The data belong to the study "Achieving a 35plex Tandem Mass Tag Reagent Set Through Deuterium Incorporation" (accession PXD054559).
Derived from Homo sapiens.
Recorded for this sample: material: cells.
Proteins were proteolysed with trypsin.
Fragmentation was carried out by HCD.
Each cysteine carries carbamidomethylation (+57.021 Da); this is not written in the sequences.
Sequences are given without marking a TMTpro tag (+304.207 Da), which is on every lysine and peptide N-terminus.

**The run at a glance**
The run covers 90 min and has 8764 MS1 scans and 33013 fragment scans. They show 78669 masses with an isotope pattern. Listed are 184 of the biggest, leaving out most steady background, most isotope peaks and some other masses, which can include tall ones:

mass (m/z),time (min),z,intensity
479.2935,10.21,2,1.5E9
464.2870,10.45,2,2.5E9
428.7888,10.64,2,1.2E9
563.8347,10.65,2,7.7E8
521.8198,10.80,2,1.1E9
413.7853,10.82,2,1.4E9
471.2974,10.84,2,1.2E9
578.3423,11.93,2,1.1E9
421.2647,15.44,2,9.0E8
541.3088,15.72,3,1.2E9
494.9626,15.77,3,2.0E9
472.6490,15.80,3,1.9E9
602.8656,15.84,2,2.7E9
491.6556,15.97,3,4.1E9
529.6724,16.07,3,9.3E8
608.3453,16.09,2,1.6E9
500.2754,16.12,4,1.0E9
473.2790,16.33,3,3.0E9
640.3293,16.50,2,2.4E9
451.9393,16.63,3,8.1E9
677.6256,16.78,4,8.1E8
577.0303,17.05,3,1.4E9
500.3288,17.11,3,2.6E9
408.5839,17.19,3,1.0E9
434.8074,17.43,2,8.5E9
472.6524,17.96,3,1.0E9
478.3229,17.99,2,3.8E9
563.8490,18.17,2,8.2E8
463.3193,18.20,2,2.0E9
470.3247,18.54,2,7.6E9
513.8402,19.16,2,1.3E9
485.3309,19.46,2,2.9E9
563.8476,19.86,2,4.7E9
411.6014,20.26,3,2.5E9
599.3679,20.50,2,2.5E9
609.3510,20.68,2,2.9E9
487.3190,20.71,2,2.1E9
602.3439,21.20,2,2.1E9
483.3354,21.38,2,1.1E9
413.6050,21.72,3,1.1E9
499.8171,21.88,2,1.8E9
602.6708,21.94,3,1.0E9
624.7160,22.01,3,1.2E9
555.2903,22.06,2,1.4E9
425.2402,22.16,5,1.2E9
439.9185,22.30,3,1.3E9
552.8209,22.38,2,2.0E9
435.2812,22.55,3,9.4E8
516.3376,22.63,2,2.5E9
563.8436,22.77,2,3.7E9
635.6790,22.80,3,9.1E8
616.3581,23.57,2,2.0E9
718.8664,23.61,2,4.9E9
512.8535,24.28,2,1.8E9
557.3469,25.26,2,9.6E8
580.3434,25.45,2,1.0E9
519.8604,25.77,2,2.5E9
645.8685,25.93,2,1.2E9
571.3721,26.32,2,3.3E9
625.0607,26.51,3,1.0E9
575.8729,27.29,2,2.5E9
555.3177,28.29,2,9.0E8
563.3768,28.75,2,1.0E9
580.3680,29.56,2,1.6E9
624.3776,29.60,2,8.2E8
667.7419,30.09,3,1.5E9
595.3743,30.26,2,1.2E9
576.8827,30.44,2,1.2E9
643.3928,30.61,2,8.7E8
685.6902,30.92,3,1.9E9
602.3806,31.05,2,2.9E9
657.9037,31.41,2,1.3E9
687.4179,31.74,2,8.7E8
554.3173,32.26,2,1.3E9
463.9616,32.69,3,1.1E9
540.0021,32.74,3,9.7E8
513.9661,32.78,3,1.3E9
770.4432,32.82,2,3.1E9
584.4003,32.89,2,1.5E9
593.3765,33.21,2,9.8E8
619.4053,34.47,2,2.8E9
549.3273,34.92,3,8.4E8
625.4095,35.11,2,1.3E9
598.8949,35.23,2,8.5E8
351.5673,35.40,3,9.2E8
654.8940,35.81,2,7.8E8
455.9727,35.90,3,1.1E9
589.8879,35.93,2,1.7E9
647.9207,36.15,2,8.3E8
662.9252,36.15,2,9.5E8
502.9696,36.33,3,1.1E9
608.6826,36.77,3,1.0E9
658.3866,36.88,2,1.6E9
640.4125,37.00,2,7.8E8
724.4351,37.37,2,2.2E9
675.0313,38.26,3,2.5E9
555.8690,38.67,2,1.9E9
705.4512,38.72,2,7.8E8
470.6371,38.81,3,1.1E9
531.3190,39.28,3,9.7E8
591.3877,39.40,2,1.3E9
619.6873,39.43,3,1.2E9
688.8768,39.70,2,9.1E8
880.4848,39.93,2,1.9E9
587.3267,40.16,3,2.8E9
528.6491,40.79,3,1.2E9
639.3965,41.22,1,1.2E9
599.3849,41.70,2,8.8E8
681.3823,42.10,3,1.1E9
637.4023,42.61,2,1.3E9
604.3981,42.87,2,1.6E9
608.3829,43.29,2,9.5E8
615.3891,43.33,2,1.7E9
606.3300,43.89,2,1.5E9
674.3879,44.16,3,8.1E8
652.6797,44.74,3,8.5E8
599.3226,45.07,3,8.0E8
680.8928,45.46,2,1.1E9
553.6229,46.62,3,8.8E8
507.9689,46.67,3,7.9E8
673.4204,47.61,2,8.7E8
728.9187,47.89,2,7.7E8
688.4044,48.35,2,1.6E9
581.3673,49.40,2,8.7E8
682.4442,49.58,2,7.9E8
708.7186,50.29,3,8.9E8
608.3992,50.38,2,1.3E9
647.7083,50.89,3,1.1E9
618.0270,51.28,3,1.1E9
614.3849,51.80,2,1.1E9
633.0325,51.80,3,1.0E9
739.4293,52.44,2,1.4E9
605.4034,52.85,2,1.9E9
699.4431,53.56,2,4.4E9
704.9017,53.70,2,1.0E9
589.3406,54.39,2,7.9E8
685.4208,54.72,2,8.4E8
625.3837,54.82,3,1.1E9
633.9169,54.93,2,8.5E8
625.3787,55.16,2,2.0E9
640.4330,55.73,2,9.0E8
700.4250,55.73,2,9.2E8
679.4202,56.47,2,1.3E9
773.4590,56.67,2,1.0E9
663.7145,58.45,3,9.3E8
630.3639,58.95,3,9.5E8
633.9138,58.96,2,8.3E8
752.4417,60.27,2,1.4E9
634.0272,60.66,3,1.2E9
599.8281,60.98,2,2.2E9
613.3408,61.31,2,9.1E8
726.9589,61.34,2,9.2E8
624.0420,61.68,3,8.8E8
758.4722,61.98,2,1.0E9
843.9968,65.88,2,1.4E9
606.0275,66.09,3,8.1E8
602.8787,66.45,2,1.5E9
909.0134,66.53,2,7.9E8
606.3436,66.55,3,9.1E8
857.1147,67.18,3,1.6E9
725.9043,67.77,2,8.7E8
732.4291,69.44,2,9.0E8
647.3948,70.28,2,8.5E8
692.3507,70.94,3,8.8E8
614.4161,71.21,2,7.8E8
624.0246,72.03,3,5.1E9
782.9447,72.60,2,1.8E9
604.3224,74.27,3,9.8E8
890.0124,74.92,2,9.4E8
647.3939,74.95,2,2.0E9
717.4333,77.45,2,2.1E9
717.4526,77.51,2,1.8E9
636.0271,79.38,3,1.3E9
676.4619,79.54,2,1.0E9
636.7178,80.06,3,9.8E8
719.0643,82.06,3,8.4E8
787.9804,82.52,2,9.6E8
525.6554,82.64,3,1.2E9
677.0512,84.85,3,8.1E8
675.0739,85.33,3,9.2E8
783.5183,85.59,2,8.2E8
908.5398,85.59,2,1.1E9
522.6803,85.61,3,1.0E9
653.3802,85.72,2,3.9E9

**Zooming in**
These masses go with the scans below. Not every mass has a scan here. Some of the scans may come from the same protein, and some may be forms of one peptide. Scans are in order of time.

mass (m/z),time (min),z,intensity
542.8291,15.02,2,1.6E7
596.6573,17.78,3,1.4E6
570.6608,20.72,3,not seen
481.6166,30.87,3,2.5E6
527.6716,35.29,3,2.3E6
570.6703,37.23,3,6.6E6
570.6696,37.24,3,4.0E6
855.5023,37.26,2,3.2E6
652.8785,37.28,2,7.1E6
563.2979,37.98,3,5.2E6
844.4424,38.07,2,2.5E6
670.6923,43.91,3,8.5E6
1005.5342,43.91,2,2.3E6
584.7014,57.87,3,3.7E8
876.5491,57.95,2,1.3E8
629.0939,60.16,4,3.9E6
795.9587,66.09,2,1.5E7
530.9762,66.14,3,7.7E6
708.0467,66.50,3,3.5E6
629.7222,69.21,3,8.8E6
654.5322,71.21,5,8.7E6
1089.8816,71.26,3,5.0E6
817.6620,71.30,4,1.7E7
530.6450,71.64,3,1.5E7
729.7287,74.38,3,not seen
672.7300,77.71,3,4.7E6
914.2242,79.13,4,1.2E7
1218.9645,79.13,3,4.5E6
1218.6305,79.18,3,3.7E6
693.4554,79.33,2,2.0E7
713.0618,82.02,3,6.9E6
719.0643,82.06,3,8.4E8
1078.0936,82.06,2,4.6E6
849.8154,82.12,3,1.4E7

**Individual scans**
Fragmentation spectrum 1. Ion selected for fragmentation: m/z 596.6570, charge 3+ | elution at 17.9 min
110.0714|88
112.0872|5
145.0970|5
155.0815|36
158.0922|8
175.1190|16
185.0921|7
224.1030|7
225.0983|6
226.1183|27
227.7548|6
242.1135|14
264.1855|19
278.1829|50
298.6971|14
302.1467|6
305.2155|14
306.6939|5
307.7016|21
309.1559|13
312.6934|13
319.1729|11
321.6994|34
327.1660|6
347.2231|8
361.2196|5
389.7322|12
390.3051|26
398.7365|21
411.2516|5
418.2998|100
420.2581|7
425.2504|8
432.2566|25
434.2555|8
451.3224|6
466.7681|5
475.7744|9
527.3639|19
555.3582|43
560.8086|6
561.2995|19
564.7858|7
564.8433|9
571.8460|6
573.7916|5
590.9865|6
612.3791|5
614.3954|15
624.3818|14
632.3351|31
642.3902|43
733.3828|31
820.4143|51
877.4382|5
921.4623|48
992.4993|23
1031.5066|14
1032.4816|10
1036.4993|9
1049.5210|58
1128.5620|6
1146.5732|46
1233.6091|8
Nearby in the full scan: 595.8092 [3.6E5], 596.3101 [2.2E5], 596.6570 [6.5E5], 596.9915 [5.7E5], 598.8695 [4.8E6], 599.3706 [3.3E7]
Assigned peaks: 110.07 -> immonium H; 112.09 -> immonium R-NH3; 155.08 -> int(PG); 158.09 -> y1-NH3; 175.12 -> y1; 185.09 -> int(SP); 224.10 -> int(SPG-H2O); 225.10 -> int(HS); 226.12 -> int(PGA); 242.11 -> int(SPG); 278.18 -> b2 2+; 302.15 -> y3-NH3; 305.22 -> whole tag; 312.69 -> b3-H2O 2+; 319.17 -> y3; 321.70 -> b3 2+; 327.17 -> int(PGAT); 361.22 -> b4-H2O 2+; 389.73 -> b5-H2O 2+; 390.31 -> a1; 398.74 -> b5 2+; 418.30 -> b1; 425.25 -> b6-H2O 2+; 432.26 -> y4; 434.26 -> b6 2+; 475.77 -> b7-H2O 2+; 527.36 -> a2; 555.36 -> b2; 561.30 -> y5; 564.79 -> y12-H2O 2+; 573.79 -> y12 2+; 590.99 -> parent-NH3 3+; 614.40 -> a3; 624.38 -> b3-H2O; 632.34 -> y6; 642.39 -> b3; 733.38 -> y7; 820.41 -> y8; 921.46 -> y9; 992.50 -> y10; 1031.51 -> y11-H2O; 1049.52 -> y11; 1128.56 -> y12-H2O; 1146.57 -> y12; 1233.61 -> y13
Peptide matches:
1. LHSPGATSTAELGSR - very strong, 99%
From: Centrosome-associated protein CEP250 (CEP250, Q9BV73)

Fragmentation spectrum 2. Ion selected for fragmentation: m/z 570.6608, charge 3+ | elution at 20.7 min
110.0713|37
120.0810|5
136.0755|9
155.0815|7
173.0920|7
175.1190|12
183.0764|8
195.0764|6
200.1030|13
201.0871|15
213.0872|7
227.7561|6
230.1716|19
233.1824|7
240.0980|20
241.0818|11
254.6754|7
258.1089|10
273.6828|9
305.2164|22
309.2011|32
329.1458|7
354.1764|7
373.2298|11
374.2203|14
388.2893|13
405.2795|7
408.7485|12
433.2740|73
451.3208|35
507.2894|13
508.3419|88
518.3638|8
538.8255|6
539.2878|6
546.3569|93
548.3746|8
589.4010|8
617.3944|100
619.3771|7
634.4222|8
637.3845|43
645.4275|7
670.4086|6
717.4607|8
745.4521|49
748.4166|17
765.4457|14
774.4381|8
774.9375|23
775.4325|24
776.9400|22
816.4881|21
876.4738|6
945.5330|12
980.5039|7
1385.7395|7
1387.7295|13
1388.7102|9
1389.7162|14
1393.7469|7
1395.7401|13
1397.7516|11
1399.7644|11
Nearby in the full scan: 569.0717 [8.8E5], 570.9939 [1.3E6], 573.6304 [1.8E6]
Assigned peaks: 173.09 -> int(AE-CO); 183.08 -> int(AE-H2O); 200.10 -> int(AQ); 201.09 -> int(AE); 240.10 -> int(EQ-H2O); 254.68 -> y2 2+; 258.11 -> int(EQ); 305.22 -> whole tag; 329.15 -> int(QAE); 374.22 -> y4-H2O 2+; 405.28 -> a1; 433.27 -> b1; 451.32 -> y1; 508.34 -> y2; 518.36 -> a2; 546.36 -> b2; 589.40 -> a3; 617.39 -> b3; 619.38 -> y3-H2O; 637.38 -> y3; 717.46 -> a4; 745.45 -> b4; 748.42 -> y4-NH3; 765.45 -> y4; 816.49 -> b5; 876.47 -> y5-H2O; 945.53 -> b6
Peptide matches:
1. QLAQAEQEGK - very strong, 99%
From: Centrosome-associated protein CEP250 (CEP250, Q9BV73)

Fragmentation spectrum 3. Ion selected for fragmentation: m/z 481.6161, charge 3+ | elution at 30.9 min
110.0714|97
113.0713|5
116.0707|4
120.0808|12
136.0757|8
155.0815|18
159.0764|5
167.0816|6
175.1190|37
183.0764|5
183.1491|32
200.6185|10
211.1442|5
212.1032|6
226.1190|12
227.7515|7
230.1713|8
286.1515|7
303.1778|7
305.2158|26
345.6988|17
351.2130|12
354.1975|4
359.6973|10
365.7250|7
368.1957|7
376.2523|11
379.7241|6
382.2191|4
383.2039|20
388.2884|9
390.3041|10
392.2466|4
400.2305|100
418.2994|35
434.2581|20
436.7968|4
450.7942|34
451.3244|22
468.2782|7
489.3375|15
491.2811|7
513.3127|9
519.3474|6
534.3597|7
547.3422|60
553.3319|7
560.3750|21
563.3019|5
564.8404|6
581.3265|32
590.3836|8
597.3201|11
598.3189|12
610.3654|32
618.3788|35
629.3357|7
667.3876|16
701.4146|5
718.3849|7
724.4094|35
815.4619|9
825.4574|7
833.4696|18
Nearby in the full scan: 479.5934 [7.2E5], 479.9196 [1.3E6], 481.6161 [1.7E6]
Assigned peaks: 155.08 -> int(GP); 159.08 -> int(TG); 175.12 -> y1; 183.15 -> int(PI-CO); 200.62 -> y3 2+; 211.14 -> int(PI); 212.10 -> int(GGP); 226.12 -> int(PQ); 286.15 -> y2-NH3; 303.18 -> y2; 305.22 -> whole tag; 354.20 -> y7-NH3 2+; 382.22 -> y3-H2O; 383.20 -> y3-NH3; 390.30 -> a1; 400.23 -> y3; 418.30 -> b1; 513.31 -> y4; 519.35 -> a2; 547.34 -> b2; 590.38 -> a3; 610.37 -> y5; 618.38 -> b3; 667.39 -> y6; 701.41 -> b4-H2O; 724.41 -> y7; 815.46 -> b6-H2O; 825.46 -> y8; 833.47 -> b6
Peptide matches:
1. LEATGGPIPQR - very strong, 99%
From: Centrosome-associated protein CEP250 (CEP250, Q9BV73)

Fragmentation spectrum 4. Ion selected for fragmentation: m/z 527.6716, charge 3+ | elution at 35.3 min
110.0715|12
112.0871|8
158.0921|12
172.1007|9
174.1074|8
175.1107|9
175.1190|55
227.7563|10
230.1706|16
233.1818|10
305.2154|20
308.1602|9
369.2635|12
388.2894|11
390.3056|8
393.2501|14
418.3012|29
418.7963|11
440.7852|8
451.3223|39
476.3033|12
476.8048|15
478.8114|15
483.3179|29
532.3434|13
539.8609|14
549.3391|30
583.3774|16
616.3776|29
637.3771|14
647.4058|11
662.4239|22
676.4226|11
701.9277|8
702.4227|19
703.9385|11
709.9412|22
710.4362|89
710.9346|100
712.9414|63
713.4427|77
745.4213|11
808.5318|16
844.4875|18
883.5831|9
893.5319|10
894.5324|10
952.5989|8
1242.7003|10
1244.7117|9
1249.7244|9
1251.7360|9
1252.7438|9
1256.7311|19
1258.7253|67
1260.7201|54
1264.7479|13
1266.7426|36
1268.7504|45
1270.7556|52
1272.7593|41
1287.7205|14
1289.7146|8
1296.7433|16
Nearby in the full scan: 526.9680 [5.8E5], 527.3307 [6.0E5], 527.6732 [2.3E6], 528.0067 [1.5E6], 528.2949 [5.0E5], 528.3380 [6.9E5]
Assigned peaks: 112.09 -> immonium R-NH3; 158.09 -> y1-NH3; 175.12 -> y1; 305.22 -> whole tag; 369.26 -> b1 2+; 418.80 -> b2 2+; 483.32 -> b3 2+; 539.86 -> b4 2+; 583.38 -> b5 2+; 616.38 -> y5; 647.41 -> b6 2+; 745.42 -> y6; 844.49 -> y7
Peptide matches:
1. KVELSQLR - very strong, 99%
From: Large ribosomal subunit protein uL29 (RPL35, P42766)

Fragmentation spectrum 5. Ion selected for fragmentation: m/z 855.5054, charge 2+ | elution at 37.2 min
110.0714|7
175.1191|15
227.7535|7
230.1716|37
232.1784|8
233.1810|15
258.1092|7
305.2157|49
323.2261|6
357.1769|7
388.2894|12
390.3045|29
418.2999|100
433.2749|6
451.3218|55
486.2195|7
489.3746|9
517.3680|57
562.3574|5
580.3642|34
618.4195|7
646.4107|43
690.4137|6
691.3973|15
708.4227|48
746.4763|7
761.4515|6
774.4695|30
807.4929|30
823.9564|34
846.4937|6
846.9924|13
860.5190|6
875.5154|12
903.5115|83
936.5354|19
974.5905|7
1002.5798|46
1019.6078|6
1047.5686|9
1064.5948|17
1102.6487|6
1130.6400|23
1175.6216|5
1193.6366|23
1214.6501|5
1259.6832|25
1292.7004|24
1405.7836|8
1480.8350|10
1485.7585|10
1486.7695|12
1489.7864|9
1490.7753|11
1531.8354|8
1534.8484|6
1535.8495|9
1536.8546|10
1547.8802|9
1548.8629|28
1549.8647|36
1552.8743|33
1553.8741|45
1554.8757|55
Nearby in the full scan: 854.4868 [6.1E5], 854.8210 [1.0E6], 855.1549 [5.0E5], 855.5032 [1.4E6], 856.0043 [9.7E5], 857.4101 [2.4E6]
Assigned peaks: 258.11 -> int(EQ); 305.22 -> whole tag; 357.18 -> int(VEQ); 390.30 -> a1; 418.30 -> b1; 451.32 -> y1; 486.22 -> int(VEQE); 489.37 -> a2; 517.37 -> b2; 562.36 -> y2-H2O; 580.36 -> y2; 618.42 -> a3; 646.41 -> b3; 690.41 -> y3-H2O; 691.40 -> y3-NH3; 708.42 -> y3; 746.48 -> a4; 774.47 -> b4; 807.49 -> y4; 846.49 -> parent-H2O 2+; 846.99 -> parent-NH3 2+; 875.52 -> a5; 903.51 -> b5; 936.54 -> y5; 974.59 -> a6; 1002.58 -> b6; 1047.57 -> y6-NH3; 1064.59 -> y6; 1102.65 -> a7; 1130.64 -> b7; 1175.62 -> y7-H2O; 1193.64 -> y7; 1259.68 -> b8; 1292.70 -> y8
Peptide matches:
1. LVEQEVQEK - very strong, 99%
From: Centrosome-associated protein CEP250 (CEP250, Q9BV73)

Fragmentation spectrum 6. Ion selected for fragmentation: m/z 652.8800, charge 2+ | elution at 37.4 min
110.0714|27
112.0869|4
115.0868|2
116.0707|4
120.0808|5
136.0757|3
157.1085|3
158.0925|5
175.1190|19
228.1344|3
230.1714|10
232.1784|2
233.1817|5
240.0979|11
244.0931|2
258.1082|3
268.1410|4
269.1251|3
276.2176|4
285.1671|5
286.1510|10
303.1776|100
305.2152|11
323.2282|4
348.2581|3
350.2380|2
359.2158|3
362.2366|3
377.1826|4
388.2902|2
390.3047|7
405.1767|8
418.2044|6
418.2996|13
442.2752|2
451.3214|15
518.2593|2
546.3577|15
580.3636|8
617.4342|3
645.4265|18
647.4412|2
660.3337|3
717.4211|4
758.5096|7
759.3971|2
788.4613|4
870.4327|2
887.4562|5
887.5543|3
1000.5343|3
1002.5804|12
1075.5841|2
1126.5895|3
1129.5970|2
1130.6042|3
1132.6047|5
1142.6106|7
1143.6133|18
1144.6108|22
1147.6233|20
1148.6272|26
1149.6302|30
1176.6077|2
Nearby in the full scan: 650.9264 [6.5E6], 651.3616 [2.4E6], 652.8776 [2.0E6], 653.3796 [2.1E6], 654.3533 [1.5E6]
Assigned peaks: 112.09 -> immonium R-NH3; 157.11 -> y1-H2O; 158.09 -> y1-NH3; 175.12 -> y1; 228.13 -> int(QV); 244.09 -> int(DQ); 285.17 -> y2-H2O; 286.15 -> y2-NH3; 303.18 -> y2; 305.22 -> whole tag; 390.30 -> a1; 418.20 -> y3; 418.30 -> b1; 546.36 -> b2; 617.43 -> a3; 645.43 -> b3; 660.33 -> y5; 758.51 -> b4; 759.40 -> y6; 870.43 -> y7-NH3; 887.46 -> y7; 887.55 -> b5; 1002.58 -> b6
Peptide matches:
1. IQVLEDQR - very strong, 99%
From: Centrosome-associated protein CEP250 (CEP250, Q9BV73)

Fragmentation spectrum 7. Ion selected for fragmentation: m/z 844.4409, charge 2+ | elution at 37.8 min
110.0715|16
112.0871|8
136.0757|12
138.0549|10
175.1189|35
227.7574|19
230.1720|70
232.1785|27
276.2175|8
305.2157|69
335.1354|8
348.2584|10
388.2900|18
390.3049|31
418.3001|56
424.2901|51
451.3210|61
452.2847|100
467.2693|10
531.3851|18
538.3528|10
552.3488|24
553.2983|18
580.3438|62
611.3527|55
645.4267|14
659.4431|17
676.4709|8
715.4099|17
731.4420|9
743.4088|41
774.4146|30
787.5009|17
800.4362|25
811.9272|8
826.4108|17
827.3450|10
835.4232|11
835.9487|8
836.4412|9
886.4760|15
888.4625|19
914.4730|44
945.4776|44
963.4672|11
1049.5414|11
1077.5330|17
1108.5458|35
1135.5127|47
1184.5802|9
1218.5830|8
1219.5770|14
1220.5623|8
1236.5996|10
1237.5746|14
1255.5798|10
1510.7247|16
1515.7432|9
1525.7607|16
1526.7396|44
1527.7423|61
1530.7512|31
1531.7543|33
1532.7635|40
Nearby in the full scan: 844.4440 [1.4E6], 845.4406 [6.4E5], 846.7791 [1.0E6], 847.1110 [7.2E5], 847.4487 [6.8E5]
Assigned peaks: 136.08 -> immonium Y; 305.22 -> whole tag; 335.14 -> int(YGN); 424.29 -> a1; 451.32 -> y1; 452.28 -> b1; 552.35 -> a2; 580.34 -> b2; 611.35 -> y2; 715.41 -> a3; 743.41 -> b3; 774.41 -> y3; 800.44 -> b4; 886.48 -> a5; 888.46 -> y4; 914.47 -> b5; 945.48 -> y5; 1049.54 -> a6; 1077.53 -> b6; 1108.55 -> y6; 1219.58 -> y7-NH3; 1236.60 -> y7; 1237.57 -> b7
Peptide matches:
1. FQYGNYCK - very strong, 99%
From: 7SK snRNA methylphosphate capping enzyme (MEPCE, Q7L2J0)

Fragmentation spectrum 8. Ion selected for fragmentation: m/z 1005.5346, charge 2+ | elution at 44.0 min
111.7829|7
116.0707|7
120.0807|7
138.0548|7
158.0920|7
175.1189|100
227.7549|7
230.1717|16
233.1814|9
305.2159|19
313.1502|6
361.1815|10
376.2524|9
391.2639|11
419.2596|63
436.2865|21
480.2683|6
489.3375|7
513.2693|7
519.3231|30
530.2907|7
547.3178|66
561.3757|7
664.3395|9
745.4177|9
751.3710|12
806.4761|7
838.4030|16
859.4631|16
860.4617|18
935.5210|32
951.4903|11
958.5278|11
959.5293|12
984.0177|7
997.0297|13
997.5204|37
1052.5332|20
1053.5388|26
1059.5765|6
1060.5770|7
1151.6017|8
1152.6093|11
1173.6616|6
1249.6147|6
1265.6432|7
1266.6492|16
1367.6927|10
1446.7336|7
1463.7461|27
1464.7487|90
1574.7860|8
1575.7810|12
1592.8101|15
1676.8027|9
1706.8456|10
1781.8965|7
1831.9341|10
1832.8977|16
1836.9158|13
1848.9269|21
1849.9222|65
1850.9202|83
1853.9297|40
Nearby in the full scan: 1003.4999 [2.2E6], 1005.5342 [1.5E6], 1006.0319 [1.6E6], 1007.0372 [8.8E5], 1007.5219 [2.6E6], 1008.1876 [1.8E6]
Assigned peaks: 120.08 -> immonium F; 158.09 -> y1-NH3; 175.12 -> y1; 305.22 -> whole tag; 313.15 -> int(PTN); 361.18 -> y3; 391.26 -> a1; 419.26 -> b1; 513.27 -> int(PTNVT); 519.32 -> a2; 530.29 -> b2-NH3; 547.32 -> b2; 664.34 -> y6; 745.42 -> b4; 751.37 -> y7; 838.40 -> y8; 859.46 -> b5; 951.49 -> y9; 958.53 -> b6; 959.53 -> b6 isotope; 997.03 -> parent-NH3 2+; 1052.53 -> y10; 1053.54 -> y10 isotope; 1059.58 -> b7; 1060.58 -> b7 isotope; 1151.60 -> y11; 1152.61 -> y11 isotope; 1265.64 -> y12; 1446.73 -> y14-NH3; 1463.75 -> y14; 1574.79 -> y15-NH3; 1575.78 -> y15-NH3 isotope
Peptide matches:
1. NQPTNVTLSSGFVADR - very strong, 99%
From: Ribonucleases P/MRP protein subunit POP1 (POP1, Q99575)

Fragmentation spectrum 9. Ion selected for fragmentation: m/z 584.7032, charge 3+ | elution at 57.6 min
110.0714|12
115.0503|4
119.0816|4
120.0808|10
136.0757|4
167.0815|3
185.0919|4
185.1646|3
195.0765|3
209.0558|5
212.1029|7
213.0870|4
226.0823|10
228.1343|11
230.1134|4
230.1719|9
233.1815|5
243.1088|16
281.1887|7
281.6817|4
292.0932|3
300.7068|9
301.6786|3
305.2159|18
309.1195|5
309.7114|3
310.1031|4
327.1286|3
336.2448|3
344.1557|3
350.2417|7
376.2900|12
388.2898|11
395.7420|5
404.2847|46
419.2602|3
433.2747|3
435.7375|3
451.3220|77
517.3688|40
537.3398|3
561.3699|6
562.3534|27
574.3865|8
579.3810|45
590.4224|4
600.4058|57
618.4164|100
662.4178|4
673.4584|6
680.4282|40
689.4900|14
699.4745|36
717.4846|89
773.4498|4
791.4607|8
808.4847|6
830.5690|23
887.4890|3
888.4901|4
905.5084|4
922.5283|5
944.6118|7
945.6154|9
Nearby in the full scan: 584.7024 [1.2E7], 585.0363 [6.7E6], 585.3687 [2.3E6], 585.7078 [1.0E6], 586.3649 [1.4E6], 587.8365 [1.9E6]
Assigned peaks: 212.10 -> int(QT-H2O); 228.13 -> int(IN); 230.11 -> int(QT); 243.11 -> int(NQ); 281.68 -> y2-NH3 2+; 305.22 -> whole tag; 344.16 -> int(NQT); 376.29 -> a1; 395.74 -> y4-H2O 2+; 404.28 -> b1; 451.32 -> y1; 517.37 -> b2; 561.37 -> y2-H2O; 562.35 -> y2-NH3; 579.38 -> y2; 590.42 -> a3; 600.41 -> b3-H2O; 618.42 -> b3; 662.42 -> y3-H2O; 680.43 -> y3; 689.49 -> a4; 699.47 -> b4-H2O; 717.48 -> b4; 791.46 -> y4-NH3; 808.48 -> y4; 830.57 -> b5; 905.51 -> y5-NH3; 922.53 -> y5; 944.61 -> b6
Peptide matches:
1. VLTVINQTQK - very strong, 99%
From: Large ribosomal subunit protein uL29 (RPL35, P42766)

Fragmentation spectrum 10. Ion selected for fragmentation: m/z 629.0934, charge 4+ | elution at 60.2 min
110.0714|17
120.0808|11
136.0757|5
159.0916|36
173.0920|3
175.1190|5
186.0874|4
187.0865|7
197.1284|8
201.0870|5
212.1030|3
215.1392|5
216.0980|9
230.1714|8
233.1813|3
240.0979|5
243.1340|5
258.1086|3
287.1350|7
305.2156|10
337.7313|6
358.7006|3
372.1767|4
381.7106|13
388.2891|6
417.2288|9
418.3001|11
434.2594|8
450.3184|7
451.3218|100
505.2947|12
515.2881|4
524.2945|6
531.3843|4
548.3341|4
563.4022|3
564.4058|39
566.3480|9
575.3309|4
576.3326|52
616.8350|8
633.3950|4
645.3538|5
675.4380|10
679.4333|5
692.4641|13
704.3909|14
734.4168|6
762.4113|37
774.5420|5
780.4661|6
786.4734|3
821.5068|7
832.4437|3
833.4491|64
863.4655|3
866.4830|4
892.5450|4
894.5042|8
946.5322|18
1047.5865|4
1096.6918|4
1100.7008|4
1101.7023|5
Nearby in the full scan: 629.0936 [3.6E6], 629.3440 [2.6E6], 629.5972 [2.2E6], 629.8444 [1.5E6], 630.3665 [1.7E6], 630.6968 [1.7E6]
Assigned peaks: 159.09 -> immonium W; 173.09 -> int(AT); 186.09 -> int(NA); 197.13 -> int(IT-H2O); 201.09 -> int(AE); 215.14 -> int(IT); 216.10 -> int(TN); 240.10 -> int(EQ-H2O); 258.11 -> int(EQ); 287.14 -> int(TNA); 305.22 -> whole tag; 434.26 -> b1; 451.32 -> y1; 505.29 -> b2; 548.33 -> a3; 564.41 -> y2; 576.33 -> b3; 675.44 -> y3-NH3; 692.46 -> y3; 734.42 -> a4; 762.41 -> b4; 821.51 -> y4; 832.44 -> y14-NH3 2+; 833.45 -> b5; 892.55 -> y5; 946.53 -> b6; 1047.59 -> b7
Peptide matches:
1. EAAWAITNATSGGSAEQIK - very strong, 99%
From: Importin subunit alpha-5 (KPNA1, P52294)

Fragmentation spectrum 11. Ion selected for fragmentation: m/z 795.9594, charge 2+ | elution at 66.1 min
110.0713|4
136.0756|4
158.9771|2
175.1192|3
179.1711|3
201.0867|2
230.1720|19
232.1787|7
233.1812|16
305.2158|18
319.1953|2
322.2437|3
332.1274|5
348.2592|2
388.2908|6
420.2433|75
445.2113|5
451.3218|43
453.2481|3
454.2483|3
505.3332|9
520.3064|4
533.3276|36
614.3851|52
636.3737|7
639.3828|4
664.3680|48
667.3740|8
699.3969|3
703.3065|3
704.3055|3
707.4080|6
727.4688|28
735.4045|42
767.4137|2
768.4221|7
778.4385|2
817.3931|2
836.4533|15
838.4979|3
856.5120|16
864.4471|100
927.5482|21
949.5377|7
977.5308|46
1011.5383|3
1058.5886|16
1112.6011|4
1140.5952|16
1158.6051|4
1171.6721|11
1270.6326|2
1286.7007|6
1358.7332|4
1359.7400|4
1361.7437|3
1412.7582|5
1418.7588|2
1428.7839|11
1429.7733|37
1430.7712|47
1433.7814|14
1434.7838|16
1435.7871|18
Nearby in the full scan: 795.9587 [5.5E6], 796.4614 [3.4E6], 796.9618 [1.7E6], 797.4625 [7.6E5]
Assigned peaks: 136.08 -> immonium Y; 201.09 -> int(AE); 305.22 -> whole tag; 332.13 -> int(MAE); 420.24 -> b1; 445.21 -> int(IMAE); 451.32 -> y1; 505.33 -> a2; 533.33 -> b2; 614.39 -> y2; 636.37 -> a3; 664.37 -> b3; 707.41 -> a4; 727.47 -> y3; 735.40 -> b4; 836.45 -> a5; 838.50 -> y4-H2O; 856.51 -> y4; 864.45 -> b5; 927.55 -> y5; 949.54 -> a6; 977.53 -> b6; 1058.59 -> y6; 1112.60 -> a7; 1140.60 -> b7; 1171.67 -> y7
Peptide matches:
1. DIMAEIYK - very strong, 99%
From: Cathepsin B (CTSB, P07858)

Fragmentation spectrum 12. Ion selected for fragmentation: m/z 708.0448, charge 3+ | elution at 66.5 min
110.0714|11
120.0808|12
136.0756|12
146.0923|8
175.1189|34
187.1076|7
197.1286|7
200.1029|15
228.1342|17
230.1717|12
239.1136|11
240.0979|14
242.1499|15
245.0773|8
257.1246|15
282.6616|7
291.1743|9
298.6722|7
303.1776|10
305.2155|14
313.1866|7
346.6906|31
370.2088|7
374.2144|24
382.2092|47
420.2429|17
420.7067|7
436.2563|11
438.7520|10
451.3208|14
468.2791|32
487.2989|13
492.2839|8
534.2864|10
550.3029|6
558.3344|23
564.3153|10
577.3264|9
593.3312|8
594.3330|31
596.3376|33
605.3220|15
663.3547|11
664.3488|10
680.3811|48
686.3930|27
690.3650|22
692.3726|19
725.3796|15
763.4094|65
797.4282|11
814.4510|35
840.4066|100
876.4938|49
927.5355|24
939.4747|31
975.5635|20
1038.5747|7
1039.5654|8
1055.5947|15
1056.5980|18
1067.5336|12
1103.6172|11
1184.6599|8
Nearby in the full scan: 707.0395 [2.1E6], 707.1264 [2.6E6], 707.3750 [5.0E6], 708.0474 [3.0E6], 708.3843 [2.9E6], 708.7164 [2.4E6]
Assigned peaks: 136.08 -> immonium Y; 175.12 -> y1; 200.10 -> int(QA); 228.13 -> int(VQ); 242.15 -> int(QL); 245.08 -> int(ED); 257.12 -> int(QQ); 303.18 -> y2; 305.22 -> whole tag; 313.19 -> int(QAL); 370.21 -> int(QQL); 374.21 -> y3; 468.28 -> b1; 487.30 -> y4; 558.33 -> y5; 596.34 -> b2; 686.39 -> y6; 725.38 -> b3; 797.43 -> y7-NH3; 814.45 -> y7; 840.41 -> b4; 927.54 -> y8; 939.47 -> b5; 1038.57 -> y9-NH3; 1055.59 -> y9; 1056.60 -> y9 isotope; 1067.53 -> b6
Peptide matches:
1. YQEDVQQLQQALAQR - very strong, 99%
From: Centrosome-associated protein CEP250 (CEP250, Q9BV73)

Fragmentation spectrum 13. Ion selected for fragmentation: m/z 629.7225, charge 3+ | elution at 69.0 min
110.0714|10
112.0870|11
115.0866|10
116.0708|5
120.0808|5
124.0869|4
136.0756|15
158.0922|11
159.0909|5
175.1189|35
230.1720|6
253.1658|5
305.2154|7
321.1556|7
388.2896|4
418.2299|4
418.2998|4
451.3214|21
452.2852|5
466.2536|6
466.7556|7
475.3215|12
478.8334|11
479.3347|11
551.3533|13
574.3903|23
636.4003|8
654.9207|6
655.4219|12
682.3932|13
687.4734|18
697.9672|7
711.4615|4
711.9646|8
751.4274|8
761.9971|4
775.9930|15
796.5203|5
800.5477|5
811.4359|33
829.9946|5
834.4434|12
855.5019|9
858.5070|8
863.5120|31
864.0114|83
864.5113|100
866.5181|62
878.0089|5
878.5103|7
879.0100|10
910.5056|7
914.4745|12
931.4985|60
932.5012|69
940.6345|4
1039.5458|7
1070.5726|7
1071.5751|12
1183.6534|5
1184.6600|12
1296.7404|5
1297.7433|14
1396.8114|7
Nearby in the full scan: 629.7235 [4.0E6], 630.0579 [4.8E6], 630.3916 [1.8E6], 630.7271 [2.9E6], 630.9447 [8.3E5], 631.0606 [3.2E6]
Assigned peaks: 112.09 -> immonium R-NH3; 136.08 -> immonium Y; 158.09 -> y1-NH3; 175.12 -> y1; 305.22 -> whole tag; 321.16 -> y2-NH3; 466.25 -> y8 2+; 475.32 -> b2; 478.83 -> b6 2+; 479.33 -> b6 2+ isotope; 574.39 -> b3; 654.92 -> b10 2+; 687.47 -> b4; 711.46 -> b11 2+; 834.44 -> y7; 914.47 -> y8-NH3; 931.50 -> y8; 932.50 -> y8 isotope; 1070.57 -> y9-NH3; 1183.65 -> y10-NH3; 1296.74 -> y11-NH3
Peptide matches:
1. GLVLLRPPASLQYR - very strong, 98%
From: Ribonucleases P/MRP protein subunit POP1 (POP1, Q99575)

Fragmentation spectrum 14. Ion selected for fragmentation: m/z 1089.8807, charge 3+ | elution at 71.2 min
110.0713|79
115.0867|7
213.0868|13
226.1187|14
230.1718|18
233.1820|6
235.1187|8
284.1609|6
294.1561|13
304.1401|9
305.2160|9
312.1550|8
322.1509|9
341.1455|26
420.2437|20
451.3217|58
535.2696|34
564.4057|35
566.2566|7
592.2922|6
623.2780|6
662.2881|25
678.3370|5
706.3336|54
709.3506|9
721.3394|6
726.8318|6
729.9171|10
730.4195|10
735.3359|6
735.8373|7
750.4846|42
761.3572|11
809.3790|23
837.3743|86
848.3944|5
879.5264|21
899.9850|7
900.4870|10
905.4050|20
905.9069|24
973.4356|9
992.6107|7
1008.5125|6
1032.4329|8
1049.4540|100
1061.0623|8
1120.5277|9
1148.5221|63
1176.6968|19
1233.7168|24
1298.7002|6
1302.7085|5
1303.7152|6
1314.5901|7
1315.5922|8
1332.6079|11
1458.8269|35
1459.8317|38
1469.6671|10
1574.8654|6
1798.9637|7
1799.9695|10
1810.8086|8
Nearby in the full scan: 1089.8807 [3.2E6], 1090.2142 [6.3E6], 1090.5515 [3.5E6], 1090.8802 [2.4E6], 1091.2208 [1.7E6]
Assigned peaks: 110.07 -> immonium H; 213.09 -> int(PD); 226.12 -> int(PQ); 235.12 -> int(HP); 284.16 -> int(VPS); 304.14 -> int(PSH-H2O); 305.22 -> whole tag; 312.16 -> int(PDV); 322.15 -> int(PSH); 341.15 -> int(PQD); 420.24 -> b1; 451.32 -> y1; 535.27 -> b2; 564.41 -> y2; 566.26 -> int(PQDPQ); 592.29 -> b3; 623.28 -> int(PQDPQG); 662.29 -> int(PSHPQD); 678.34 -> a4; 706.33 -> b4; 729.92 -> y10 2+; 730.42 -> y10 2+ isotope; 735.34 -> b11 2+; 735.84 -> b11 2+ isotope; 750.48 -> y3; 809.38 -> a5; 837.37 -> b5; 879.53 -> y4; 899.99 -> y13 2+; 900.49 -> y13 2+ isotope; 905.41 -> b14 2+; 905.91 -> b14 2+ isotope; 992.61 -> y5; 1032.43 -> b7-NH3; 1049.45 -> b7; 1120.53 -> a8; 1148.52 -> b8; 1176.70 -> y7; 1233.72 -> y8; 1314.59 -> b10-H2O; 1315.59 -> b10-NH3; 1332.61 -> b10; 1458.83 -> y10; 1459.83 -> y10 isotope; 1469.67 -> b11; 1798.96 -> y13; 1799.97 -> y13 isotope
Peptide matches:
1. DDGNMPDVPSHPQDPQGPSLEWLK - very strong, 99%
From: NADH dehydrogenase [ubiquinone] 1 alpha subcomplex subunit 3 (NDUFA3, O95167)

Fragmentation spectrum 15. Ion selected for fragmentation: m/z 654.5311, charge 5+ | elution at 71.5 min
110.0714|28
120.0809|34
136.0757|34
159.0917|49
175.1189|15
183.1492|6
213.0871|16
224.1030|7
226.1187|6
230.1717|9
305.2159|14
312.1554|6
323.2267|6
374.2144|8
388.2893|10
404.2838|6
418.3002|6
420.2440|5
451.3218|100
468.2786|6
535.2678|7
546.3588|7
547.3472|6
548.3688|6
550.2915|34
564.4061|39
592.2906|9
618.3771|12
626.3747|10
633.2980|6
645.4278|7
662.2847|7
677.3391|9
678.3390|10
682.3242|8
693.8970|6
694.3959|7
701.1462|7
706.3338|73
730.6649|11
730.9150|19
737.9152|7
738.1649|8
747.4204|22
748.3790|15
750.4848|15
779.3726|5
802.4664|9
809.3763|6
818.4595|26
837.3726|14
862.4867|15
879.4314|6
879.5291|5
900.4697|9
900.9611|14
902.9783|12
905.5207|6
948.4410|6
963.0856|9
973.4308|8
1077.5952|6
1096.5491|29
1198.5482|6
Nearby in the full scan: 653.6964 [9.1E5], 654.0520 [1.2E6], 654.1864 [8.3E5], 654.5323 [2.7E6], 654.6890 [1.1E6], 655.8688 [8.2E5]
Assigned peaks: 110.07 -> immonium H; 159.09 -> immonium W; 305.22 -> whole tag; 312.16 -> int(PDV); 420.24 -> b1; 451.32 -> y1; 535.27 -> b2; 564.41 -> y2; 592.29 -> b3; 633.30 -> int(PDVPSH); 678.34 -> a4; 706.33 -> b4; 750.48 -> y3; 809.38 -> a5; 837.37 -> b5; 879.53 -> y4
Peptide matches:
1. DDGNMPDVPSHPQDPQGPSLEWLK as its M+1 isotope - moderate, 80%
2. DDGNMPDVPSHPQDPQ(deam)GPSLEWLK - very weak, 5%
The 1 Da shift has two readings: isotope or deamidation.
From: NADH dehydrogenase [ubiquinone] 1 alpha subcomplex subunit 3 (NDUFA3, O95167)

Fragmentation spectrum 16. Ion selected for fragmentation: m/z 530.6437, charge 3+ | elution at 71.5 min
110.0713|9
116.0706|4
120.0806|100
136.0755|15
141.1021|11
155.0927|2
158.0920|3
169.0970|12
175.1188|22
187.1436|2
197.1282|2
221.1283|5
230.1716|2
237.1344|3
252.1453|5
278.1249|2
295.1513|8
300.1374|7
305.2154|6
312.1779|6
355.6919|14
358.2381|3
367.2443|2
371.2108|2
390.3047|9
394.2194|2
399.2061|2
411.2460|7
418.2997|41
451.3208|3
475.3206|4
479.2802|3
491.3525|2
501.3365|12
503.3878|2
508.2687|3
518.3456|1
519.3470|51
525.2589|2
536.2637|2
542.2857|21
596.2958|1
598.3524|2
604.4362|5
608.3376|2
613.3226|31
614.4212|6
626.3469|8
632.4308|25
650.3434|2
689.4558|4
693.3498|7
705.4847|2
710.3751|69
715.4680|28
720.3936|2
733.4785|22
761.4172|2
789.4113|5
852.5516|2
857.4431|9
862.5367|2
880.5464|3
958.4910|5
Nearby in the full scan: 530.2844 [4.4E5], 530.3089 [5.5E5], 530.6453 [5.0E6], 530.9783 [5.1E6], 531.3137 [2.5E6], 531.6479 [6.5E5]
Assigned peaks: 110.07 -> immonium H; 120.08 -> immonium F; 141.10 -> int(PA-CO); 158.09 -> y1-NH3; 169.10 -> int(PA); 175.12 -> y1; 237.13 -> int(VH); 295.15 -> y2-NH3; 300.14 -> int(PAM); 305.22 -> whole tag; 312.18 -> y2; 355.69 -> y6 2+; 390.30 -> a1; 394.22 -> y3-NH3; 399.21 -> int(PAMV); 411.25 -> y3; 418.30 -> b1; 491.35 -> a2; 501.34 -> b2-H2O; 519.35 -> b2; 525.26 -> y4-NH3; 536.26 -> int(PAMVH); 542.29 -> y4; 596.30 -> y5-NH3; 604.44 -> a3; 613.32 -> y5; 614.42 -> b3-H2O; 632.43 -> b3; 693.35 -> y6-NH3; 705.48 -> a4; 710.38 -> y6; 715.47 -> b4-H2O; 733.48 -> b4; 852.55 -> a5; 857.44 -> y7; 862.54 -> b5-H2O; 880.55 -> b5; 958.49 -> y8
Peptide matches:
1. LTITFPAMVHR - very strong, 99%
From: DNA-directed RNA polymerase I subunit RPA1 (POLR1A, O95602)

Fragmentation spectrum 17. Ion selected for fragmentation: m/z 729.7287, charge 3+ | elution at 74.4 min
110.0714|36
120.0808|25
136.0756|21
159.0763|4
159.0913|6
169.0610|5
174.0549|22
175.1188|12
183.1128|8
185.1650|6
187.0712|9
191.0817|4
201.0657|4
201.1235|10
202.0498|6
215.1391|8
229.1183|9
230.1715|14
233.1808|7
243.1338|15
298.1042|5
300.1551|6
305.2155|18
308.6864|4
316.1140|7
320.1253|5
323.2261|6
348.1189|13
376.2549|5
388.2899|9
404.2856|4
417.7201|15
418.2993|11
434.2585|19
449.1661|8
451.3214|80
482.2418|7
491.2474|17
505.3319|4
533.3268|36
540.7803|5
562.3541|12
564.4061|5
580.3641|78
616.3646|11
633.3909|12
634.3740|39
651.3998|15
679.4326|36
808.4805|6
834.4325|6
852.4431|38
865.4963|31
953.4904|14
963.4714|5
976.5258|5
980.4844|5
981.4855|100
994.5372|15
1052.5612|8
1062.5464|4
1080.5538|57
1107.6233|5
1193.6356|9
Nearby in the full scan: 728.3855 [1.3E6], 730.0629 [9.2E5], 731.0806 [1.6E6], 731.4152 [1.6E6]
Assigned peaks: 159.08 -> int(EG-CO); 159.09 -> immonium W; 169.06 -> int(EG-H2O); 183.11 -> int(VT-H2O); 187.07 -> int(EG); 201.12 -> int(VT); 215.14 -> int(LE-CO); 229.12 -> int(EV); 243.13 -> int(LE); 298.10 -> int(EGE-H2O); 300.16 -> int(LEG); 305.22 -> whole tag; 316.11 -> int(EGE); 320.13 -> int(TW(diox)); 348.12 -> int(W(diox)E); 434.26 -> b1; 449.17 -> int(TW(diox)E); 451.32 -> y1; 505.33 -> a2; 533.33 -> b2; 562.35 -> y2-H2O; 580.36 -> y2; 616.36 -> b3-H2O; 634.37 -> b3; 679.43 -> y3; 808.48 -> y4; 834.43 -> b4-H2O; 852.44 -> b4; 865.50 -> y5; 953.49 -> a5; 963.47 -> b5-H2O; 976.53 -> y6-H2O; 981.49 -> b5; 994.54 -> y6; 1052.56 -> a6; 1062.55 -> b6-H2O; 1080.55 -> b6; 1107.62 -> y7; 1193.64 -> b7
Peptide matches:
1. EVTW(diox)EVLEGEVEK - strong, 90%
From: Lupus La protein (SSB, P05455)

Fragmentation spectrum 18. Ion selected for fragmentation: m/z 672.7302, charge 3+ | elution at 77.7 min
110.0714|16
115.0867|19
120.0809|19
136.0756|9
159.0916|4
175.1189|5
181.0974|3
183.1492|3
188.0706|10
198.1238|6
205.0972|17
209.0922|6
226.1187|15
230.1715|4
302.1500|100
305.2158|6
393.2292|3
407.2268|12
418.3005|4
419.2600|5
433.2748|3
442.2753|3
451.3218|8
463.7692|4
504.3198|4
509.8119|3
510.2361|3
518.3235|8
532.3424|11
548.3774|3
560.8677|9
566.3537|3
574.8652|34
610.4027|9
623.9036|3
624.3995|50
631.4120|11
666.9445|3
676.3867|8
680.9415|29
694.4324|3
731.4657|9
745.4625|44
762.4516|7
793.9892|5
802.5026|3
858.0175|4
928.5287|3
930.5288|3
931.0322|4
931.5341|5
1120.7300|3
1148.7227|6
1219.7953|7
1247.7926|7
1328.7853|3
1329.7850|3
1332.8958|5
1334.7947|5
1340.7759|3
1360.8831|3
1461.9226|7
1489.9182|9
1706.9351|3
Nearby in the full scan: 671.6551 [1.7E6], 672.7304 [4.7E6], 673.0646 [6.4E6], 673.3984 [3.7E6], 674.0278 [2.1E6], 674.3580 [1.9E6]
Assigned peaks: 110.07 -> immonium H; 159.09 -> immonium W; 198.12 -> int(PQ-CO); 205.10 -> y1; 226.12 -> int(PQ); 302.15 -> y2; 305.22 -> whole tag; 433.27 -> b5 2+; 442.28 -> b1; 509.81 -> b7-NH3 2+; 510.24 -> y4-NH3; 518.32 -> b7 2+; 566.35 -> b8-NH3 2+; 574.87 -> b8 2+; 624.40 -> b9 2+; 680.94 -> b10 2+; 694.43 -> b3-NH3; 745.46 -> b11 2+; 793.99 -> b12 2+; 858.02 -> b13 2+; 1120.73 -> a8; 1148.72 -> b8; 1219.80 -> a9; 1247.79 -> b9; 1360.88 -> b10; 1461.92 -> a11; 1489.92 -> b11
Peptide matches:
1. HLRPGGILVLEPQPW - very strong, 99%
From: 7SK snRNA methylphosphate capping enzyme (MEPCE, Q7L2J0)

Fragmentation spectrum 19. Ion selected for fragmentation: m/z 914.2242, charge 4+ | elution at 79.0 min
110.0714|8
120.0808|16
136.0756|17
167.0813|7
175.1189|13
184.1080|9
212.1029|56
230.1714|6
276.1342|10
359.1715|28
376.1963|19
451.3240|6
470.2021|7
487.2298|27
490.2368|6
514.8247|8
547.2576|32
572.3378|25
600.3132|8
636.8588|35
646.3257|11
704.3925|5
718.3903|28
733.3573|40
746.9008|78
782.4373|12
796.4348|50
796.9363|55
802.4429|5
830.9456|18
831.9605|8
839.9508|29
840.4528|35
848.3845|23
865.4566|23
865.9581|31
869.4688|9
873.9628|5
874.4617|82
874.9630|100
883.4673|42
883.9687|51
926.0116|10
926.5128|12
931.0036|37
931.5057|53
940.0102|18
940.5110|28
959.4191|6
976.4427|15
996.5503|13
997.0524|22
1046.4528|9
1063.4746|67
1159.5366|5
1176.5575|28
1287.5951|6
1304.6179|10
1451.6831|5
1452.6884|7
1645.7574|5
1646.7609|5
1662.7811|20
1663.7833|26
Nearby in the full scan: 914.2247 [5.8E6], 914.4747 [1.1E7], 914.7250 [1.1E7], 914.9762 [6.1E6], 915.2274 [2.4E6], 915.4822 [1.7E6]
Assigned peaks: 120.08 -> immonium F; 136.08 -> immonium Y; 175.12 -> y1; 184.11 -> int(PN-CO); 212.10 -> int(PN); 276.13 -> int(FQ); 359.17 -> y3-NH3; 376.20 -> y3; 487.23 -> int(PNFQ); 490.24 -> y4; 514.82 -> b3 2+; 547.26 -> y5; 572.34 -> b4 2+; 600.31 -> int(PNFQI); 636.86 -> b5 2+; 646.33 -> y6; 718.39 -> b6 2+; 733.36 -> y7; 746.90 -> b7 2+; 796.43 -> b8 2+; 796.94 -> b8 2+ isotope; 830.95 -> b9-H2O 2+; 839.95 -> b9 2+; 840.45 -> b9 2+ isotope; 848.38 -> y8; 874.46 -> b10-H2O 2+; 874.96 -> b10-H2O 2+ isotope; 883.47 -> b10 2+; 883.97 -> b10 2+ isotope; 931.00 -> b11-H2O 2+; 931.51 -> b11-H2O 2+ isotope; 940.01 -> b11 2+; 940.51 -> b11 2+ isotope; 959.42 -> y9-NH3; 976.44 -> y9; 996.55 -> b12 2+; 997.05 -> b12 2+ isotope; 1046.45 -> y10-NH3; 1063.47 -> y10; 1159.54 -> y11-NH3; 1176.56 -> y11; 1287.60 -> y12-NH3; 1304.62 -> y12; 1451.68 -> y13; 1452.69 -> y13 isotope; 1645.76 -> y15-NH3; 1646.76 -> y15-NH3 isotope; 1662.78 -> y15; 1663.78 -> y15 isotope
Peptide matches:
1. KYQDEYGVSSIIPNFQISQDSVGNSNR - very strong, 99%
From: E3 ubiquitin-protein ligase RNF138 (RNF138, Q8WVD3)

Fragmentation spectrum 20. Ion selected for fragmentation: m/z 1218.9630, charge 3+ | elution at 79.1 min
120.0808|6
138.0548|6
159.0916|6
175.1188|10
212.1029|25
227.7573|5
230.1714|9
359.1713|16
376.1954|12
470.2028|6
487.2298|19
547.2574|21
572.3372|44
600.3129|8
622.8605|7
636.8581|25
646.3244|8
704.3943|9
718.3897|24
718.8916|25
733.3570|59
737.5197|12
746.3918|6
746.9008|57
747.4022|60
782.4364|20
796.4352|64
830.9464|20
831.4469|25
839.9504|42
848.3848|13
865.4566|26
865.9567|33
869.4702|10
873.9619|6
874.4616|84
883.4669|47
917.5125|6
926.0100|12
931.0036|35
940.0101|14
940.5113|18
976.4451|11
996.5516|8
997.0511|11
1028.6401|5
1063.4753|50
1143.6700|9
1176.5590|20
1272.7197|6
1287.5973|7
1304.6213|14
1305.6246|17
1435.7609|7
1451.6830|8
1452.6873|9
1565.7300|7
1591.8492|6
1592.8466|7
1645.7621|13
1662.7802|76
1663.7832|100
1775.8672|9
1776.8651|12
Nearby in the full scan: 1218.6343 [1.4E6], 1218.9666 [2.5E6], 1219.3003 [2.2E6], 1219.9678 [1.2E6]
Assigned peaks: 120.08 -> immonium F; 175.12 -> y1; 212.10 -> int(PN); 359.17 -> y3-NH3; 376.20 -> y3; 487.23 -> int(PNFQ); 547.26 -> y5; 572.34 -> b4 2+; 600.31 -> int(PNFQI); 636.86 -> b5 2+; 646.32 -> y6; 718.39 -> b6 2+; 718.89 -> b6 2+ isotope; 733.36 -> y7; 737.52 -> b1; 746.90 -> b7 2+; 747.40 -> b7 2+ isotope; 796.44 -> b8 2+; 830.95 -> b9-H2O 2+; 831.45 -> b9-H2O 2+ isotope; 839.95 -> b9 2+; 848.38 -> y8; 874.46 -> b10-H2O 2+; 883.47 -> b10 2+; 931.00 -> b11-H2O 2+; 940.01 -> b11 2+; 940.51 -> b11 2+ isotope; 976.45 -> y9; 996.55 -> b12 2+; 997.05 -> b12 2+ isotope; 1028.64 -> b3; 1063.48 -> y10; 1143.67 -> b4; 1176.56 -> y11; 1272.72 -> b5; 1287.60 -> y12-NH3; 1304.62 -> y12; 1305.62 -> y12 isotope; 1435.76 -> b6; 1451.68 -> y13; 1452.69 -> y13 isotope; 1565.73 -> y14; 1591.85 -> b8; 1592.85 -> b8 isotope; 1645.76 -> y15-NH3; 1662.78 -> y15; 1663.78 -> y15 isotope; 1775.87 -> y16; 1776.87 -> y16 isotope
Peptide matches:
1. KYQDEYGVSSIIPNFQISQDSVGNSNR as its M+1 isotope - very strong, 99%
From: E3 ubiquitin-protein ligase RNF138 (RNF138, Q8WVD3)

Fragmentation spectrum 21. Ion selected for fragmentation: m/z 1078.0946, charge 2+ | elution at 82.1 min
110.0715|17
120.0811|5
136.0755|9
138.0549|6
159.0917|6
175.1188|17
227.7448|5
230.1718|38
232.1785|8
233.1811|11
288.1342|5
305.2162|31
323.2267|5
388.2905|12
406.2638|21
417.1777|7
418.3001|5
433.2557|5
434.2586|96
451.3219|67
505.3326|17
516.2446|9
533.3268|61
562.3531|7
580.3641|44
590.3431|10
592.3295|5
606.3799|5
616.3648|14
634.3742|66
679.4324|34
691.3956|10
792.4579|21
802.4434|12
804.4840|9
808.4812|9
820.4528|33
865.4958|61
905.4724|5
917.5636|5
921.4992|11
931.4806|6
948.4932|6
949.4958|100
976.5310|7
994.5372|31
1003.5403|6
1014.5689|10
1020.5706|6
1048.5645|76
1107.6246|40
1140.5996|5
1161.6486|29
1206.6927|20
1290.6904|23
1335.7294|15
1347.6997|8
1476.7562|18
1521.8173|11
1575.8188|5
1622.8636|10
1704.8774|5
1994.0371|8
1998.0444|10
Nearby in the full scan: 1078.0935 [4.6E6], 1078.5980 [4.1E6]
Against scan 17, this peptide measures about 31.99 Da lighter. Recurring here: that scan's b3, y1, y2, y3, y4, y5, y6 and y7. Shifted by that mass: scan 17's b4 to 820.45, b5 to 949.50, b6 to 1048.56, b7 to 1161.65.
Assigned peaks: 159.09 -> immonium W; 288.13 -> int(TW); 305.22 -> whole tag; 406.26 -> a1; 417.18 -> int(TWE); 434.26 -> b1; 451.32 -> y1; 505.33 -> a2; 516.24 -> int(VTWE); 533.33 -> b2; 562.35 -> y2-H2O; 580.36 -> y2; 606.38 -> a3; 616.36 -> b3-H2O; 634.37 -> b3; 679.43 -> y3; 792.46 -> a4; 802.44 -> b4-H2O; 808.48 -> y4; 820.45 -> b4; 865.50 -> y5; 921.50 -> a5; 931.48 -> b5-H2O; 949.50 -> b5; 976.53 -> y6-H2O; 994.54 -> y6; 1020.57 -> a6; 1048.56 -> b6; 1107.62 -> y7; 1161.65 -> b7; 1206.69 -> y8; 1290.69 -> b8; 1335.73 -> y9; 1476.76 -> b10; 1521.82 -> y10; 1575.82 -> b11; 1622.86 -> y11; 1704.88 -> b12
Peptide matches:
1. EVTWEVLEGEVEK - very strong, 99%
From: Lupus La protein (SSB, P05455)

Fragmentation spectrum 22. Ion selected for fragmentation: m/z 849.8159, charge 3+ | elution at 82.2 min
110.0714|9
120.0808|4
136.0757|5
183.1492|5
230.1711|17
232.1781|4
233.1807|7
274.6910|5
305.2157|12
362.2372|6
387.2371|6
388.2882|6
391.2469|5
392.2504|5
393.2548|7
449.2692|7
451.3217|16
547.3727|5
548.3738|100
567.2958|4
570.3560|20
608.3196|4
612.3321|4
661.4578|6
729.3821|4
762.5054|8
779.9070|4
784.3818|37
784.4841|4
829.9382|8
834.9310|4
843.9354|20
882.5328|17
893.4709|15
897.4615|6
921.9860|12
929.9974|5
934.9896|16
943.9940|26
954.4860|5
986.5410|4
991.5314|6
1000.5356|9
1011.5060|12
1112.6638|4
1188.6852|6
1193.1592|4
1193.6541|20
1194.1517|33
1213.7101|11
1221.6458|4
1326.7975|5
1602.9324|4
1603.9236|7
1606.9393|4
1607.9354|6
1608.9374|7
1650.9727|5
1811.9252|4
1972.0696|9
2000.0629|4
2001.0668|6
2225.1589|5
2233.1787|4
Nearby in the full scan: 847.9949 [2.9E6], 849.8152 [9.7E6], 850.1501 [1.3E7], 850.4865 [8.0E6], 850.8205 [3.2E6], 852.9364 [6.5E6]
Assigned peaks: none
Peptide matches: unidentified

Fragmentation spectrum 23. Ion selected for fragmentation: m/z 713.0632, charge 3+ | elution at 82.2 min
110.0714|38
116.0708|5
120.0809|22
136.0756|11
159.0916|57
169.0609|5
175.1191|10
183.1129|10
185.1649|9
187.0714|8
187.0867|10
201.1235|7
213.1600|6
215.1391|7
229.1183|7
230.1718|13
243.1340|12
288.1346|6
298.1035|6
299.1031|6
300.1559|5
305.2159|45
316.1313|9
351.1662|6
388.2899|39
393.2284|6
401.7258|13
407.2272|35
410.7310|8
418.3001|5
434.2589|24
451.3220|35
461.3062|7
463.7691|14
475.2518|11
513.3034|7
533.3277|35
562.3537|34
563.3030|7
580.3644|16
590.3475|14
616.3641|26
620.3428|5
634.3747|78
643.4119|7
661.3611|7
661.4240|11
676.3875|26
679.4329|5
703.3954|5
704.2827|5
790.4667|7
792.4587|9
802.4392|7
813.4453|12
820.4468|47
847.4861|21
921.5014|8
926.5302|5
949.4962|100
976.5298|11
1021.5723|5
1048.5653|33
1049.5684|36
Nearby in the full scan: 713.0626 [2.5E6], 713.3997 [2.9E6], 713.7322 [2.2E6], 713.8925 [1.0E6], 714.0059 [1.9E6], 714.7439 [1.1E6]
Assigned peaks: none
Peptide matches: no reliable match

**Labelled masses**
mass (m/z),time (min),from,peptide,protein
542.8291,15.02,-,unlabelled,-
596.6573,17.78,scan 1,LHSPGATSTAELGSR,CEP250
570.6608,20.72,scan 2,QLAQAEQEGK,CEP250
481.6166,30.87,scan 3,LEATGGPIPQR,CEP250
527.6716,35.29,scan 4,KVELSQLR,RPL35
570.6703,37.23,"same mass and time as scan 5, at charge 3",LVEQEVQEK,CEP250
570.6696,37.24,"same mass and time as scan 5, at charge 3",LVEQEVQEK,CEP250
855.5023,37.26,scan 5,LVEQEVQEK,CEP250
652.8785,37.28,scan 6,IQVLEDQR,CEP250
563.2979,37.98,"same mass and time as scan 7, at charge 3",FQYGNYCK,MEPCE
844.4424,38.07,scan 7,FQYGNYCK,MEPCE
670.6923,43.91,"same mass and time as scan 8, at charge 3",NQPTNVTLSSGFVADR,POP1
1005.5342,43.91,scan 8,NQPTNVTLSSGFVADR,POP1
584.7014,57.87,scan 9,VLTVINQTQK,RPL35
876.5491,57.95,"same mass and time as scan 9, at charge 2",VLTVINQTQK,RPL35
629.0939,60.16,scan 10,EAAWAITNATSGGSAEQIK,KPNA1
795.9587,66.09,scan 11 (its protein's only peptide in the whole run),DIMAEIYK,CTSB (rests on one peptide)
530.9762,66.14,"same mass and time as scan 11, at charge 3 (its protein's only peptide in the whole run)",DIMAEIYK,CTSB (rests on one peptide)
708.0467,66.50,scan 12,YQEDVQQLQQALAQR,CEP250
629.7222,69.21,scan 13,GLVLLRPPASLQYR,POP1
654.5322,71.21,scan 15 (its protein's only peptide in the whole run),DDGNMPDVPSHPQDPQGPSLEWLK as its M+1 isotope (uncertain),NDUFA3 (rests on one peptide)
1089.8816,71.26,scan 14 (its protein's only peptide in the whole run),DDGNMPDVPSHPQDPQGPSLEWLK,NDUFA3 (rests on one peptide)
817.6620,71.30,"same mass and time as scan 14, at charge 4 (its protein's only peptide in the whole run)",DDGNMPDVPSHPQDPQGPSLEWLK,NDUFA3 (rests on one peptide)
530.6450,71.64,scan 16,LTITFPAMVHR,POLR1A
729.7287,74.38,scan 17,EVTW(diox)EVLEGEVEK,SSB
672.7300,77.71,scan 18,HLRPGGILVLEPQPW,MEPCE
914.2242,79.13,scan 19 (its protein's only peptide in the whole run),KYQDEYGVSSIIPNFQISQDSVGNSNR,RNF138 (rests on one peptide)
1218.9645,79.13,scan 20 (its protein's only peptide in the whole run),KYQDEYGVSSIIPNFQISQDSVGNSNR as its M+1 isotope,RNF138 (rests on one peptide)
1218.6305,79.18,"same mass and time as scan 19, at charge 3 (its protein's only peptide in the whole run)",KYQDEYGVSSIIPNFQISQDSVGNSNR,RNF138 (rests on one peptide)
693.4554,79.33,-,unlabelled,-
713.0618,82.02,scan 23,unlabelled,-
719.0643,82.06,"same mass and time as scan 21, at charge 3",EVTWEVLEGEVEK,SSB
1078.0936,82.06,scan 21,EVTWEVLEGEVEK,SSB
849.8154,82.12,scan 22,unlabelled,-

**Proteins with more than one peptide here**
- Scans 1, 2, 3, 5, 6 and 12: 6 peptides of Centrosome-associated protein CEP250 (CEP250, Q9BV73). These scans cover residues 77-87, 832-841, 1028-1036, 1667-1674, 2033-2047 and 2227-2241 of its 2442 residues.
- Scans 4 and 9: 2 peptides of Large ribosomal subunit protein uL29 (RPL35, P42766). These scans cover residues 25-32 and 57-66 of its 123 residues.
- Scans 7 and 18: 2 peptides of 7SK snRNA methylphosphate capping enzyme (MEPCE, Q7L2J0). These scans cover residues 413-420 and 606-620 of its 689 residues.
- Scans 8 and 13: 2 peptides of Ribonucleases P/MRP protein subunit POP1 (POP1, Q99575). These scans cover residues 15-30 and 1003-1016 of its 1024 residues.